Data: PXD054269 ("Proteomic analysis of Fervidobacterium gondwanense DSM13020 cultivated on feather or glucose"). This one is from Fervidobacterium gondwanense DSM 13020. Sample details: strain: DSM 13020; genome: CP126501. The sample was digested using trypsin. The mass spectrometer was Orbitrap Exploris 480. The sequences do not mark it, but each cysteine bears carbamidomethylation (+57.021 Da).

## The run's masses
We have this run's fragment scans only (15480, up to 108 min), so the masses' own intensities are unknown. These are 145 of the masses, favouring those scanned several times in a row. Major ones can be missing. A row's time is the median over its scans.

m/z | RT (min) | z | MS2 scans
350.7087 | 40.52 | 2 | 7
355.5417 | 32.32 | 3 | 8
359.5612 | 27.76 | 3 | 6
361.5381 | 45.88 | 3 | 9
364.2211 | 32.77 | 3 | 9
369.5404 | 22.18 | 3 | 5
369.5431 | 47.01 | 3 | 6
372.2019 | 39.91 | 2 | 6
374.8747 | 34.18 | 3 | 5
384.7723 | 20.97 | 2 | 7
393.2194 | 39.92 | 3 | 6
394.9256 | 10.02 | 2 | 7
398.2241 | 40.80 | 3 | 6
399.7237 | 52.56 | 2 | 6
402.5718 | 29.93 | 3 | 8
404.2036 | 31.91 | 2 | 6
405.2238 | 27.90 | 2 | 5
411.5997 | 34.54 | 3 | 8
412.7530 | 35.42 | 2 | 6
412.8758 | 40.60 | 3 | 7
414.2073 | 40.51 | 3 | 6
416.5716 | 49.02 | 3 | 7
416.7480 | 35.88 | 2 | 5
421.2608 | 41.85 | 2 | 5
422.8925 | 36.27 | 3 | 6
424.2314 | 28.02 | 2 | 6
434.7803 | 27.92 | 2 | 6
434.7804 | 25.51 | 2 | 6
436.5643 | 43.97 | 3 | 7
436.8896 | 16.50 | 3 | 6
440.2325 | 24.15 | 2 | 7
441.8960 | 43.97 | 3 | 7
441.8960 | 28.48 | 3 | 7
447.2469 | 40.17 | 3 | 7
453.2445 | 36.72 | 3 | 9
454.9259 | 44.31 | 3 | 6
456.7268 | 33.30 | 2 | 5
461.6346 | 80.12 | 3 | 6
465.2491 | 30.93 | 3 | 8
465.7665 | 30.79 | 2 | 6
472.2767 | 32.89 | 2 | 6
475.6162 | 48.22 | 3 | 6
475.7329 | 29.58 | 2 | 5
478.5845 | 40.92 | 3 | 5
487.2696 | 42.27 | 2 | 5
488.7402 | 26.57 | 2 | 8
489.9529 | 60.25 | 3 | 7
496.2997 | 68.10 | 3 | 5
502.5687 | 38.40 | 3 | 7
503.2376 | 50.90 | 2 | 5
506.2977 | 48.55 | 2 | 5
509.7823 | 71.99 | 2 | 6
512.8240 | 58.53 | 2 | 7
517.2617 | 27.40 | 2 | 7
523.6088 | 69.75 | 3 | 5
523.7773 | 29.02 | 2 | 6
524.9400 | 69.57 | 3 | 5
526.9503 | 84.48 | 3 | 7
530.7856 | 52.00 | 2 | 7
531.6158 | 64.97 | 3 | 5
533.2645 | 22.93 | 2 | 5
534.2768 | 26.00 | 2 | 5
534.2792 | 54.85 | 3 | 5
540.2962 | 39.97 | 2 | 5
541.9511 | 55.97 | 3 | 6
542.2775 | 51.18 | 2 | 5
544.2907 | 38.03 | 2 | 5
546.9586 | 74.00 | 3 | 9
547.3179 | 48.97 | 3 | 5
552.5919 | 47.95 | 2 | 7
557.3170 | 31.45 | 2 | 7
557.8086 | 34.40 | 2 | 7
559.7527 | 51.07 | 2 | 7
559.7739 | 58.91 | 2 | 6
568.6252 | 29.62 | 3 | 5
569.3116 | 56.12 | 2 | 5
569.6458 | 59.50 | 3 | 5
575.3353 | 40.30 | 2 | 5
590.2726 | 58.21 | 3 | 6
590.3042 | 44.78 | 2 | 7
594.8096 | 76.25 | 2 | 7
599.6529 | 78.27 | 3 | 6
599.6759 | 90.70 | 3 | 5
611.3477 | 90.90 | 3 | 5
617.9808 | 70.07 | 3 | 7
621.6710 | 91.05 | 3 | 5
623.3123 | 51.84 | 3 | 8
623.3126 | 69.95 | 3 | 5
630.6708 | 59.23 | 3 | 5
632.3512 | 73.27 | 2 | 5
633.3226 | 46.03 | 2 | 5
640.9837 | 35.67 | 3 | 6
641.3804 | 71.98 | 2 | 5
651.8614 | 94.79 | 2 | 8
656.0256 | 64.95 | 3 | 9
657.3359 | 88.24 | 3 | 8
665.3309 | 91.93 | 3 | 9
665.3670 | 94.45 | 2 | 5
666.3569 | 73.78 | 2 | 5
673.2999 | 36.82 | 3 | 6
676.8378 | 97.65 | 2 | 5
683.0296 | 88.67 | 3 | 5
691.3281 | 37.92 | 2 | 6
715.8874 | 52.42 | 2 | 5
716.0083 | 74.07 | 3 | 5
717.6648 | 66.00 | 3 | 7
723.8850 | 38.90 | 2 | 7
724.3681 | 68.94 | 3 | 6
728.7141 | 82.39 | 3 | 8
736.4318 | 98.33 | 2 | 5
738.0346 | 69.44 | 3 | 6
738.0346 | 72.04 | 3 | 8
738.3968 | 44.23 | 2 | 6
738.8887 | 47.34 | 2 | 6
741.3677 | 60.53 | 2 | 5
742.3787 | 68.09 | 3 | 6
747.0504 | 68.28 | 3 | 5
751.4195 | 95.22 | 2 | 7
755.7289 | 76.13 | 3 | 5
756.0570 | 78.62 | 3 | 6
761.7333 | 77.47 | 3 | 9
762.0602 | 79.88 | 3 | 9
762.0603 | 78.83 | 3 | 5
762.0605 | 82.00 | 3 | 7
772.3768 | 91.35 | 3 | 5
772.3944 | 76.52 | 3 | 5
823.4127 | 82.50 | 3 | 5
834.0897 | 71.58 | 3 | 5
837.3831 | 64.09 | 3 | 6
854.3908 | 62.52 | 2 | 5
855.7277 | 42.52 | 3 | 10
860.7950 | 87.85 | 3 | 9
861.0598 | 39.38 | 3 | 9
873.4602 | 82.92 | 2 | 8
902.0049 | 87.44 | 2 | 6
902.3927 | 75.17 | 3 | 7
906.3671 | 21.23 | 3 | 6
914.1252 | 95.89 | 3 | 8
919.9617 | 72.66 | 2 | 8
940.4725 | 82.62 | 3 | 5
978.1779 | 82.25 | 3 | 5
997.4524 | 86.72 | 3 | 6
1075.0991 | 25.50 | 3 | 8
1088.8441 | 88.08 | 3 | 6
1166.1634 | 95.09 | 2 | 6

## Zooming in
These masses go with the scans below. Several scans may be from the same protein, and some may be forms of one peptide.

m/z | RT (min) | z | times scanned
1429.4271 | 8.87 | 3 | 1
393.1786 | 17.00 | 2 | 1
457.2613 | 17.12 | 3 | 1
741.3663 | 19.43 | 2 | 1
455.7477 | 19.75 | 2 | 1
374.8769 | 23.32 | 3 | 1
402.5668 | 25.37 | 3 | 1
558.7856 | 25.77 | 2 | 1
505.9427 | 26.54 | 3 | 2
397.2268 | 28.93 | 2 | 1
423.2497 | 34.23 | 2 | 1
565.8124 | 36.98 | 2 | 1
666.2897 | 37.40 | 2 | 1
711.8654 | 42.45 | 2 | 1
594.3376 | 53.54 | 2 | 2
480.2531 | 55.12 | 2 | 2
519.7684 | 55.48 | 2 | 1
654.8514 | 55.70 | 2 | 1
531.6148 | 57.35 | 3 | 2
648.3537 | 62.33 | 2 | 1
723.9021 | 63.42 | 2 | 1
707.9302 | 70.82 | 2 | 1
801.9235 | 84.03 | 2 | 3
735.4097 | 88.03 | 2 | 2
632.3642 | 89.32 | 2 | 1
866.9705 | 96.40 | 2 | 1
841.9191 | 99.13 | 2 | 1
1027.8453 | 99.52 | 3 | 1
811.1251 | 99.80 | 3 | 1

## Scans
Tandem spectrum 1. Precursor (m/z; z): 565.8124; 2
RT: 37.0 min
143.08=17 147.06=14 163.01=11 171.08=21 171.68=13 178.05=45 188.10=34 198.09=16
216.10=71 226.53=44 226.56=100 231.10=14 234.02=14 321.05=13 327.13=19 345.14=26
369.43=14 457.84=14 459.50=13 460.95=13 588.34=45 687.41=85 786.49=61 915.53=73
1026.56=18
Leading candidate: NTEVVNSVIR (confidence 90%)
Peaks accounted for:
a2: 188.10
b2-H2O: 198.09
b2: 216.10
int(TE): 231.10
b3-H2O: 327.13
b3: 345.14
y5: 588.34
y6: 687.41
y7: 786.49
y8: 915.53

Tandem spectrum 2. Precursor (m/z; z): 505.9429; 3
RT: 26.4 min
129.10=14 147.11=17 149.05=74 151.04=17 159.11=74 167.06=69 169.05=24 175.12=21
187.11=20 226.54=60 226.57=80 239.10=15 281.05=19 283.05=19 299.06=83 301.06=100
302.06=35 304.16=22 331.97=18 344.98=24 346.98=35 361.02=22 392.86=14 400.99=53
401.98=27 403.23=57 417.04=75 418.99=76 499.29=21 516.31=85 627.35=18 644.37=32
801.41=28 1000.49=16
Leading candidate: KGELATSNAQLVER (confidence 99%)
Peaks accounted for:
y1: 175.12
y2: 304.16
y3: 403.23
b5: 499.29
y4: 516.31
y5-NH3: 627.35
y5: 644.37
b8: 801.41
b10: 1000.49

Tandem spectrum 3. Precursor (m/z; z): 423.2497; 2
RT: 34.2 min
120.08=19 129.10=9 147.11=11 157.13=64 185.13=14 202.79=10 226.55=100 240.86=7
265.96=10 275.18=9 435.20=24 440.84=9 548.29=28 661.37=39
Leading candidate: AIILCAGK (confidence 99%)
Peaks accounted for:
y1-H2O: 129.10
y1: 147.11
a2: 157.13
b2: 185.13
y3: 275.18
y4: 435.20
y5: 548.29
y6: 661.37

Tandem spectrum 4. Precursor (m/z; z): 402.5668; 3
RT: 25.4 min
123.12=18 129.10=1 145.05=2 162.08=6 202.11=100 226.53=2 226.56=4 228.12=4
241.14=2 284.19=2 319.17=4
Leading candidate: KISIASSSIGSR (confidence 60%)
Peaks accounted for:
y3: 319.17

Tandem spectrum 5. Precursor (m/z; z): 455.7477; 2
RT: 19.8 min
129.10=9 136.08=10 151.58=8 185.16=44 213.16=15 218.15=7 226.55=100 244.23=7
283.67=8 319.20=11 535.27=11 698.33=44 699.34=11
Leading candidate: VIYTDTAK (confidence 99%)
Peaks accounted for:
y1-H2O: 129.10
Imm-Y: 136.08
a2: 185.16
b2: 213.16
y2: 218.15
y3: 319.20
y5: 535.27
y6: 698.33

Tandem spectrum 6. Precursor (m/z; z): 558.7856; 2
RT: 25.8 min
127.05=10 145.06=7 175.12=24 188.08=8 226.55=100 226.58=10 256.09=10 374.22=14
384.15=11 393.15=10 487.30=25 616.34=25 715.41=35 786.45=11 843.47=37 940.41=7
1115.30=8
Leading candidate: GSEGAVELAQR (confidence 99%)
Peaks accounted for:
b2-H2O: 127.05
b2: 145.06
y1: 175.12
b3-H2O: 256.09
y3: 374.22
b5-H2O: 384.15
y4: 487.30
y5: 616.34
y6: 715.41
y7: 786.45
y8: 843.47

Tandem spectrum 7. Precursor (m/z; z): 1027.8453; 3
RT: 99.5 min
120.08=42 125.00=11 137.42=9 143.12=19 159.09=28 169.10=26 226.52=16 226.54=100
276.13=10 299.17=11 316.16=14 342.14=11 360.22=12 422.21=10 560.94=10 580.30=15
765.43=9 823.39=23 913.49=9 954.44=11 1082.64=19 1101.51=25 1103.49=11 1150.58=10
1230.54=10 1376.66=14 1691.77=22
Leading candidate: AVGIGEAVFGIQFTPAFFQFMDQGYNVK (confidence 90%)
Peaks accounted for:
Imm-F: 120.08
a2: 143.12
int(GIQ): 299.17
int(PAF): 316.16
y3: 360.22
y5: 580.30
y7: 823.39
y8: 954.44
y9: 1101.51
y14: 1691.77

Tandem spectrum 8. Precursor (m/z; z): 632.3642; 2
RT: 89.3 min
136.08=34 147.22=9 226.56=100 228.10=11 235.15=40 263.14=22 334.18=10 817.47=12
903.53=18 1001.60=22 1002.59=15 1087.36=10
Leading candidate: VYAIDSLLELK (confidence 90%)
Peaks accounted for:
Imm-Y: 136.08
a2: 235.15
b2: 263.14
b3: 334.18
y7: 817.47
y9: 1001.60

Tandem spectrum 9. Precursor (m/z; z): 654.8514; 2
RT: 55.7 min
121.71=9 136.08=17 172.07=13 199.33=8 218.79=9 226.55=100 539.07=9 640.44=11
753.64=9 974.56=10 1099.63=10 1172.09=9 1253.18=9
Leading candidate: NGYGNYPVIIAK (confidence 90%)
Peaks accounted for:
Imm-Y: 136.08
b2: 172.07
y6: 640.44
y9: 974.56

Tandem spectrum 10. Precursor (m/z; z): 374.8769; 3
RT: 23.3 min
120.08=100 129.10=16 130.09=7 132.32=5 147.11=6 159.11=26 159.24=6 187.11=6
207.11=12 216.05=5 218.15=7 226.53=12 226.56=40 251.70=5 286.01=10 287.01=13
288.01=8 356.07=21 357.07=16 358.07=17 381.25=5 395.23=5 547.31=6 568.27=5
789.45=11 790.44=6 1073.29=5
Leading candidate: FSVNKSEIAK (confidence 90%)
Peaks accounted for:
Imm-F: 120.08
y1-H2O: 129.10
y1-NH3: 130.09
y1: 147.11
int(SV-CO): 159.11
int(SV): 187.11
a2: 207.11
y2: 218.15
y7(2+): 395.23
y5: 547.31
y7: 789.45

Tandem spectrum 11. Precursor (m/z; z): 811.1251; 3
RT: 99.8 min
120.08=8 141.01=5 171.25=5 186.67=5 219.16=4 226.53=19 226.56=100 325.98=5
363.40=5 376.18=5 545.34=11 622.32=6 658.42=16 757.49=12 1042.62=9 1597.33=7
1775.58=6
Leading candidate: FLDFVAPTGNLTIDAVVLVASIR (confidence 90%)
Peaks accounted for:
Imm-F: 120.08
b3: 376.18
y5: 545.34
b5: 622.32
y6: 658.42
y7: 757.49
y10: 1042.62

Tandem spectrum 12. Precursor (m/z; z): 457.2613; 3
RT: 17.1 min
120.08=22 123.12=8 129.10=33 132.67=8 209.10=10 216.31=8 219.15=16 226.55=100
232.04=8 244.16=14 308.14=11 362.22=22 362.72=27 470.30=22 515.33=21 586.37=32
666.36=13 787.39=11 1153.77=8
Leading candidate: KVEIIENDGKPK (confidence 90%)
Peaks accounted for:
y1-H2O: 129.10
y2: 244.16
b4: 470.30
y7: 787.39

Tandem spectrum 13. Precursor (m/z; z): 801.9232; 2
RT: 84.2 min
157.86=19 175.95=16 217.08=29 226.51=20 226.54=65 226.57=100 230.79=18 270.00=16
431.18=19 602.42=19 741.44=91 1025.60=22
Leading candidate: TDVDFGNLPPLSSIK (confidence 90%)
Peaks accounted for:
b2: 217.08
b4: 431.18
y7: 741.44
y10: 1025.60

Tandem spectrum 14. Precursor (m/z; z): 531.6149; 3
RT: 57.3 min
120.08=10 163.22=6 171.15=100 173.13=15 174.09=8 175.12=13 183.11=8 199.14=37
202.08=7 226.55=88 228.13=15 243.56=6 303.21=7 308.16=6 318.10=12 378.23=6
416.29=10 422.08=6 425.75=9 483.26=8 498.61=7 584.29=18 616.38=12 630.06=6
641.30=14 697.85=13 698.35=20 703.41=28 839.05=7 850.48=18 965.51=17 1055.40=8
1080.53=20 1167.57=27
Leading candidate: VVLNSDDFSEALKR (confidence 99%)
Peaks accounted for:
Imm-F: 120.08
a2: 171.15
int(NS-CO): 174.09
y1: 175.12
b2: 199.14
int(NS): 202.08
int(LN): 228.13
y2: 303.21
int(SDD): 318.10
y3: 416.29
y7(2+): 425.75
y8(2+): 483.26
y10(2+): 584.29
y5: 616.38
y11(2+): 641.30
y12(2+): 697.85
y12(2+)+i: 698.35
y6: 703.41
y7: 850.48
y8: 965.51
y9: 1080.53
y10: 1167.57

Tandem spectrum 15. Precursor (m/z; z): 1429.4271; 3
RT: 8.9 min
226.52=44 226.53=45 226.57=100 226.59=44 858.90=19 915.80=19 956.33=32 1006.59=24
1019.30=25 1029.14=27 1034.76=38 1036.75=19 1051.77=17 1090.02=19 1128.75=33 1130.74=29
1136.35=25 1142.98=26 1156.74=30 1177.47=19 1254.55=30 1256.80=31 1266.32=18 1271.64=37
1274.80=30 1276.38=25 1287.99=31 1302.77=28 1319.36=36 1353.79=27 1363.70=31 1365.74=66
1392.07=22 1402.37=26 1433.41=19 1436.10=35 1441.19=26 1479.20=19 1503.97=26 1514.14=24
Leading candidate: none found

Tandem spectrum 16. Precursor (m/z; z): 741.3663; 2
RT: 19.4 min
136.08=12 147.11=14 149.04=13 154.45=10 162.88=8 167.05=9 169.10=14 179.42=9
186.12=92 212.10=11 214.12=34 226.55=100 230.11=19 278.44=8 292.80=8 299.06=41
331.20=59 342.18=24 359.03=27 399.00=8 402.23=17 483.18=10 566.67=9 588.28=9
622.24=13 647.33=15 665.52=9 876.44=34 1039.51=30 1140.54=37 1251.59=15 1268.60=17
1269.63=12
Leading candidate: NVQTYTQSGTAPSK (confidence 99%)
Peaks accounted for:
Imm-Y: 136.08
y1: 147.11
int(AP): 169.10
a2: 186.12
int(QT-H2O): 212.10
b2: 214.12
int(QT): 230.11
y3: 331.20
b3: 342.18
y4: 402.23
b5-H2O: 588.28
y7: 647.33
y9: 876.44
y10: 1039.51
y11: 1140.54
y12-NH3: 1251.59
y12: 1268.60

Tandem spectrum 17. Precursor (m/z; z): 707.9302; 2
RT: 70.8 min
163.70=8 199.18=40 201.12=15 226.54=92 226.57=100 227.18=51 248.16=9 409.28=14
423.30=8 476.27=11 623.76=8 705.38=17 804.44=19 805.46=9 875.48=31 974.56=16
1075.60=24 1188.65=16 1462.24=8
Leading candidate: LIITVAVTGAEVTK (confidence 99%)
Peaks accounted for:
a2: 199.18
int(TV): 201.12
b2: 227.18
y2: 248.16
b4-H2O: 423.30
y4: 476.27
y7: 705.38
y8: 804.44
y9: 875.48
y10: 974.56
y11: 1075.60

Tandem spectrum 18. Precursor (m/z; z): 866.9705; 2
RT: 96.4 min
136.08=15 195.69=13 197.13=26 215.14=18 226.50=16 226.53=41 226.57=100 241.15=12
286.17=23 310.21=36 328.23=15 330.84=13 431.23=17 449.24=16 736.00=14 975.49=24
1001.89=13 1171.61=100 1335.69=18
Leading candidate: LTIAYPVFGSFYAGVK (confidence 90%)
Peaks accounted for:
Imm-Y: 136.08
b2-H2O: 197.13
b2: 215.14
y3-NH3: 286.17
b3-H2O: 310.21
b3: 328.23
int(AYPV): 431.23
int(TIAY): 449.24
y9: 975.49
y11: 1171.61

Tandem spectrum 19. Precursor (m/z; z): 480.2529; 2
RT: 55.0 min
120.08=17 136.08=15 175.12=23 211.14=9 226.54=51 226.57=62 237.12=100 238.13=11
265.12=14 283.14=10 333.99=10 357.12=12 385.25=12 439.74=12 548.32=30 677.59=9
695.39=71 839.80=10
Leading candidate: TYFYPIR (confidence 99%)
Peaks accounted for:
Imm-F: 120.08
Imm-Y: 136.08
y1: 175.12
a2: 237.12
b2: 265.12
y3: 385.25
y4: 548.32
y5: 695.39

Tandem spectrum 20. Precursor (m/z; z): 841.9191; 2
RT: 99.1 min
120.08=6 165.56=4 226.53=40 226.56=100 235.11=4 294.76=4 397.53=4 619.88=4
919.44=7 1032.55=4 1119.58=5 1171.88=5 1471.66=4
Leading candidate: FSIDTSILEEMLER (confidence 90%)
Peaks accounted for:
Imm-F: 120.08
b2: 235.11
y7: 919.44
y8: 1032.55
y9: 1119.58

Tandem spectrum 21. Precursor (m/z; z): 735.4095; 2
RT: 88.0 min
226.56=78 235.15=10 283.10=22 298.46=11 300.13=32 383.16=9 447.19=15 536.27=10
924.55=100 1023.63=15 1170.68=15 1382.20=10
Leading candidate: NGQFVPLTDLIRP (confidence 90%)
Peaks accounted for:
b3-NH3: 283.10
b3: 300.13
b4: 447.19
y8: 924.55
y9: 1023.63
y10: 1170.68

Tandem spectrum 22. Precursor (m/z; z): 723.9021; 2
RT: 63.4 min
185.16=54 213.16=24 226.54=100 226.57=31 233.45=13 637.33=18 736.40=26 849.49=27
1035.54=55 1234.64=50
Leading candidate: IVAQGEIVGLYER (confidence 90%)
Peaks accounted for:
a2: 185.16
b2: 213.16
y5: 637.33
y6: 736.40
y7: 849.49
y9: 1035.54
y11: 1234.64

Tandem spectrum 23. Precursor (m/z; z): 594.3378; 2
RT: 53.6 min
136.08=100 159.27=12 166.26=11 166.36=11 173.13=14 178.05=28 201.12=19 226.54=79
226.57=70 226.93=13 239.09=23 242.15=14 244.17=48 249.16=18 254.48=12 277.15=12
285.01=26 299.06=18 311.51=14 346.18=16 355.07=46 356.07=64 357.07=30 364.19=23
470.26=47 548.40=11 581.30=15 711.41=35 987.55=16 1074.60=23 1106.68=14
Leading candidate: LSYILQPEPK (confidence 99%)
Peaks accounted for:
Imm-Y: 136.08
a2: 173.13
b2: 201.12
int(LQ): 242.15
y2: 244.17
int(YI-CO): 249.16
int(YI): 277.15
b3-H2O: 346.18
b3: 364.19
y4: 470.26
y5-NH3: 581.30
y6: 711.41
y8: 987.55
y9: 1074.60

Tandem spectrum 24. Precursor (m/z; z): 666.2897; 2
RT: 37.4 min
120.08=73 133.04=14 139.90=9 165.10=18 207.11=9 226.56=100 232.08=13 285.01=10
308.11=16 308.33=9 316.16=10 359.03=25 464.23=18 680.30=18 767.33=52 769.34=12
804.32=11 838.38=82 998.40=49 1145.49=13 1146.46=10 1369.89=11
Leading candidate: VSFCASSESAMR (confidence 99%)
Peaks accounted for:
Imm-F: 120.08
Imm-C(cam): 133.04
int(CA): 232.08
int(FC): 308.11
b3-H2O: 316.16
y4: 464.23
y6: 680.30
y7: 767.33
y8: 838.38
y9: 998.40
y10: 1145.49

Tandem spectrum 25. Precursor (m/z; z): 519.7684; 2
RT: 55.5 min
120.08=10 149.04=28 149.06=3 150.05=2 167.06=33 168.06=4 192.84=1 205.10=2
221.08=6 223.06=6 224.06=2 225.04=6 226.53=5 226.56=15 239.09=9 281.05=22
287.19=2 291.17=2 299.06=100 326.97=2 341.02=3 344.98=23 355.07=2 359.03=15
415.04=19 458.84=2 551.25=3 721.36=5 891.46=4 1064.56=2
Leading candidate: FGIAVMEGSK (confidence 90%)
Peaks accounted for:
Imm-F: 120.08
b2: 205.10
y3: 291.17
y5: 551.25
y7: 721.36
y9: 891.46

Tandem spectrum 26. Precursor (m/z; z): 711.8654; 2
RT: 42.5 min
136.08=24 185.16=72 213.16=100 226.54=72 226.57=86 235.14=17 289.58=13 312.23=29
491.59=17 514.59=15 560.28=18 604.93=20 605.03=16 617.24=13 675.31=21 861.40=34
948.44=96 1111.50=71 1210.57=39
Leading candidate: LVVYSSVDEANAR (confidence 99%)
Peaks accounted for:
Imm-Y: 136.08
a2: 185.16
b2: 213.16
b3: 312.23
y5: 560.28
y6: 675.31
y8: 861.40
y9: 948.44
y10: 1111.50
y11: 1210.57

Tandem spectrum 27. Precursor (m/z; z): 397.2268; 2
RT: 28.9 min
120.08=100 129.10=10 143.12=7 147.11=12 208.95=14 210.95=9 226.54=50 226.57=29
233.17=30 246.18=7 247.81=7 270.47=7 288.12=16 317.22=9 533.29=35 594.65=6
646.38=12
Leading candidate: FLSEAVK (confidence 90%)
Peaks accounted for:
Imm-F: 120.08
y1-H2O: 129.10
y1: 147.11
a2: 233.17
y2: 246.18
int(SEA): 288.12
y3: 317.22
y5: 533.29
y6: 646.38

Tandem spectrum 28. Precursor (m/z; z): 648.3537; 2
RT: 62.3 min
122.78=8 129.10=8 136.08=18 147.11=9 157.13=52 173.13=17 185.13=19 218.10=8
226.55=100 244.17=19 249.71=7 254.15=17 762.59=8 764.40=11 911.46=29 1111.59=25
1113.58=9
Leading candidate: AISIFQQTYPK (confidence 99%)
Peaks accounted for:
y1-H2O: 129.10
Imm-Y: 136.08
y1: 147.11
a2: 157.13
b2: 185.13
y2: 244.17
b3-H2O: 254.15
y6: 764.40
y7: 911.46
y9: 1111.59

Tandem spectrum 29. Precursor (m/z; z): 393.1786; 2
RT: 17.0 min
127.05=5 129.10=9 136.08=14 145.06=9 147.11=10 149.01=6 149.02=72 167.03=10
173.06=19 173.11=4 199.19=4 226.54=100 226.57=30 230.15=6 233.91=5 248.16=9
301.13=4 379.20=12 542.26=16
Leading candidate: DGAYMTK (confidence 99%)
Peaks accounted for:
y1-H2O: 129.10
Imm-Y: 136.08
a2: 145.06
y1: 147.11
b2: 173.06
y2-H2O: 230.15
y2: 248.16
y3: 379.20
y4: 542.26

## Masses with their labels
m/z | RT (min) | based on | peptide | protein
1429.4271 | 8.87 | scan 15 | no label | -
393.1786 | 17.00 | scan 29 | DGAYMTK | -
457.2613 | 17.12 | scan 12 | KVEIIENDGKPK | Glucose-1-phosphate thymidylyltransferase (A0A1M7T6P6)
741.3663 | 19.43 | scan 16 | NVQTYTQSGTAPSK | Iron(III) transport system substrate-binding protein (A0A1M7SZ91)
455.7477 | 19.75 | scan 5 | VIYTDTAK | fhs
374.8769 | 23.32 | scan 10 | FSVNKSEIAK | Beta sliding clamp (A0A1M7SPJ5)
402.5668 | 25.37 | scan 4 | KISIASSSIGSR (uncertain) | Beta sliding clamp (A0A1M7SPJ5), if the peptide is right
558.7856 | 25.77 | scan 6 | GSEGAVELAQR | fhs
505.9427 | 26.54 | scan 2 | KGELATSNAQLVER | 3-keto-5-aminohexanoate cleavage enzyme (A0A1M7SZ44)
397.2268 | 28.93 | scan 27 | FLSEAVK | Beta sliding clamp (A0A1M7SPJ5)
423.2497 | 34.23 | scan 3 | AIILCAGK | Glucose-1-phosphate thymidylyltransferase (A0A1M7T6P6)
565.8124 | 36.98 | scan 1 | NTEVVNSVIR | Glucose-1-phosphate thymidylyltransferase (A0A1M7T6P6)
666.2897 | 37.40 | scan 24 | VSFCASSESAMR | Beta sliding clamp (A0A1M7SPJ5)
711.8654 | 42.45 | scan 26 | LVVYSSVDEANAR | Iron(III) transport system substrate-binding protein (A0A1M7SZ91)
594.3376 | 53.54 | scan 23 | LSYILQPEPK | Glucose-1-phosphate thymidylyltransferase (A0A1M7T6P6)
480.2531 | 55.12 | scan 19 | TYFYPIR | Iron(III) transport system substrate-binding protein (A0A1M7SZ91)
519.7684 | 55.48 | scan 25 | FGIAVMEGSK | Glucose-1-phosphate thymidylyltransferase (A0A1M7T6P6)
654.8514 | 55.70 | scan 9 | NGYGNYPVIIAK | fhs
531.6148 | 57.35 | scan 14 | VVLNSDDFSEALKR | Beta sliding clamp (A0A1M7SPJ5)
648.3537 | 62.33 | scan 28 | AISIFQQTYPK | Amino acid/amide ABC transporter substrate-binding protein, HAAT family (A0A1M7S888)
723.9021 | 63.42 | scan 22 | IVAQGEIVGLYER | Phospholipid-binding protein, PBP family (A0A1M7TC50)
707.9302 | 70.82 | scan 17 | LIITVAVTGAEVTK | 3-keto-5-aminohexanoate cleavage enzyme (A0A1M7SZ44)
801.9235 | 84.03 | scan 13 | TDVDFGNLPPLSSIK | Iron(III) transport system substrate-binding protein (A0A1M7SZ91)
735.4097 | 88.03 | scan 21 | NGQFVPLTDLIRP | Amino acid/amide ABC transporter substrate-binding protein, HAAT family (A0A1M7S888)
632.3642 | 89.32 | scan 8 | VYAIDSLLELK | Phospholipid-binding protein, PBP family (A0A1M7TC50)
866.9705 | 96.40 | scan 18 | LTIAYPVFGSFYAGVK | Uncharacterized protein (A0A1M7SEK9)
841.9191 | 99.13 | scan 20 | FSIDTSILEEMLER | Beta sliding clamp (A0A1M7SPJ5)
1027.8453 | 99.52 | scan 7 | AVGIGEAVFGIQFTPAFFQFMDQGYNVK | Iron(III) transport system substrate-binding protein (A0A1M7SZ91)
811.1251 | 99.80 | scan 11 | FLDFVAPTGNLTIDAVVLVASIR | fhs

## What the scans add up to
- Scans 1, 3, 12, 23 and 25: 5 peptides of Glucose-1-phosphate thymidylyltransferase (SAMN02745226_01612, A0A1M7T6P6). These scans cover residues 3-10, 75-84, 143-152, 264-273 and 332-343 of its 359 residues.
- Scans 2 and 17: 2 peptides of 3-keto-5-aminohexanoate cleavage enzyme (SAMN02745226_01370, A0A1M7SZ44). These scans cover residues 4-17 and 232-245 of its 271 residues.
- Scans 5, 6, 9 and 11: 4 peptides of Formate--tetrahydrofolate ligase (fhs, A0A1M7TD62). These scans cover residues 309-331, 408-418, 457-464 and 473-484 of its 552 residues.
- Scans 7, 13, 16, 19 and 26: 5 peptides of Iron(III) transport system substrate-binding protein (SAMN02745226_01381, A0A1M7SZ91). These scans cover residues 25-37, 193-234 and 282-303 of its 330 residues.
- Scans 8 and 22: 2 peptides of Phospholipid-binding protein, PBP family (SAMN02745226_01812, A0A1M7TC50). These scans cover residues 160-170 and 186-198 of its 199 residues.
- Scans 10, 14, 20, 24 and 27: 5 peptides of Beta sliding clamp (SAMN02745226_01114, A0A1M7SPJ5). These scans cover residues 4-13, 129-154, 257-270 and 324-330 of its 367 residues. Scan 4 may belong here too.
- Scans 21 and 28: 2 peptides of Amino acid/amide ABC transporter substrate-binding protein, HAAT family (SAMN02745226_00639, A0A1M7S888). These scans cover residues 293-303 and 374-386 of its 386 residues.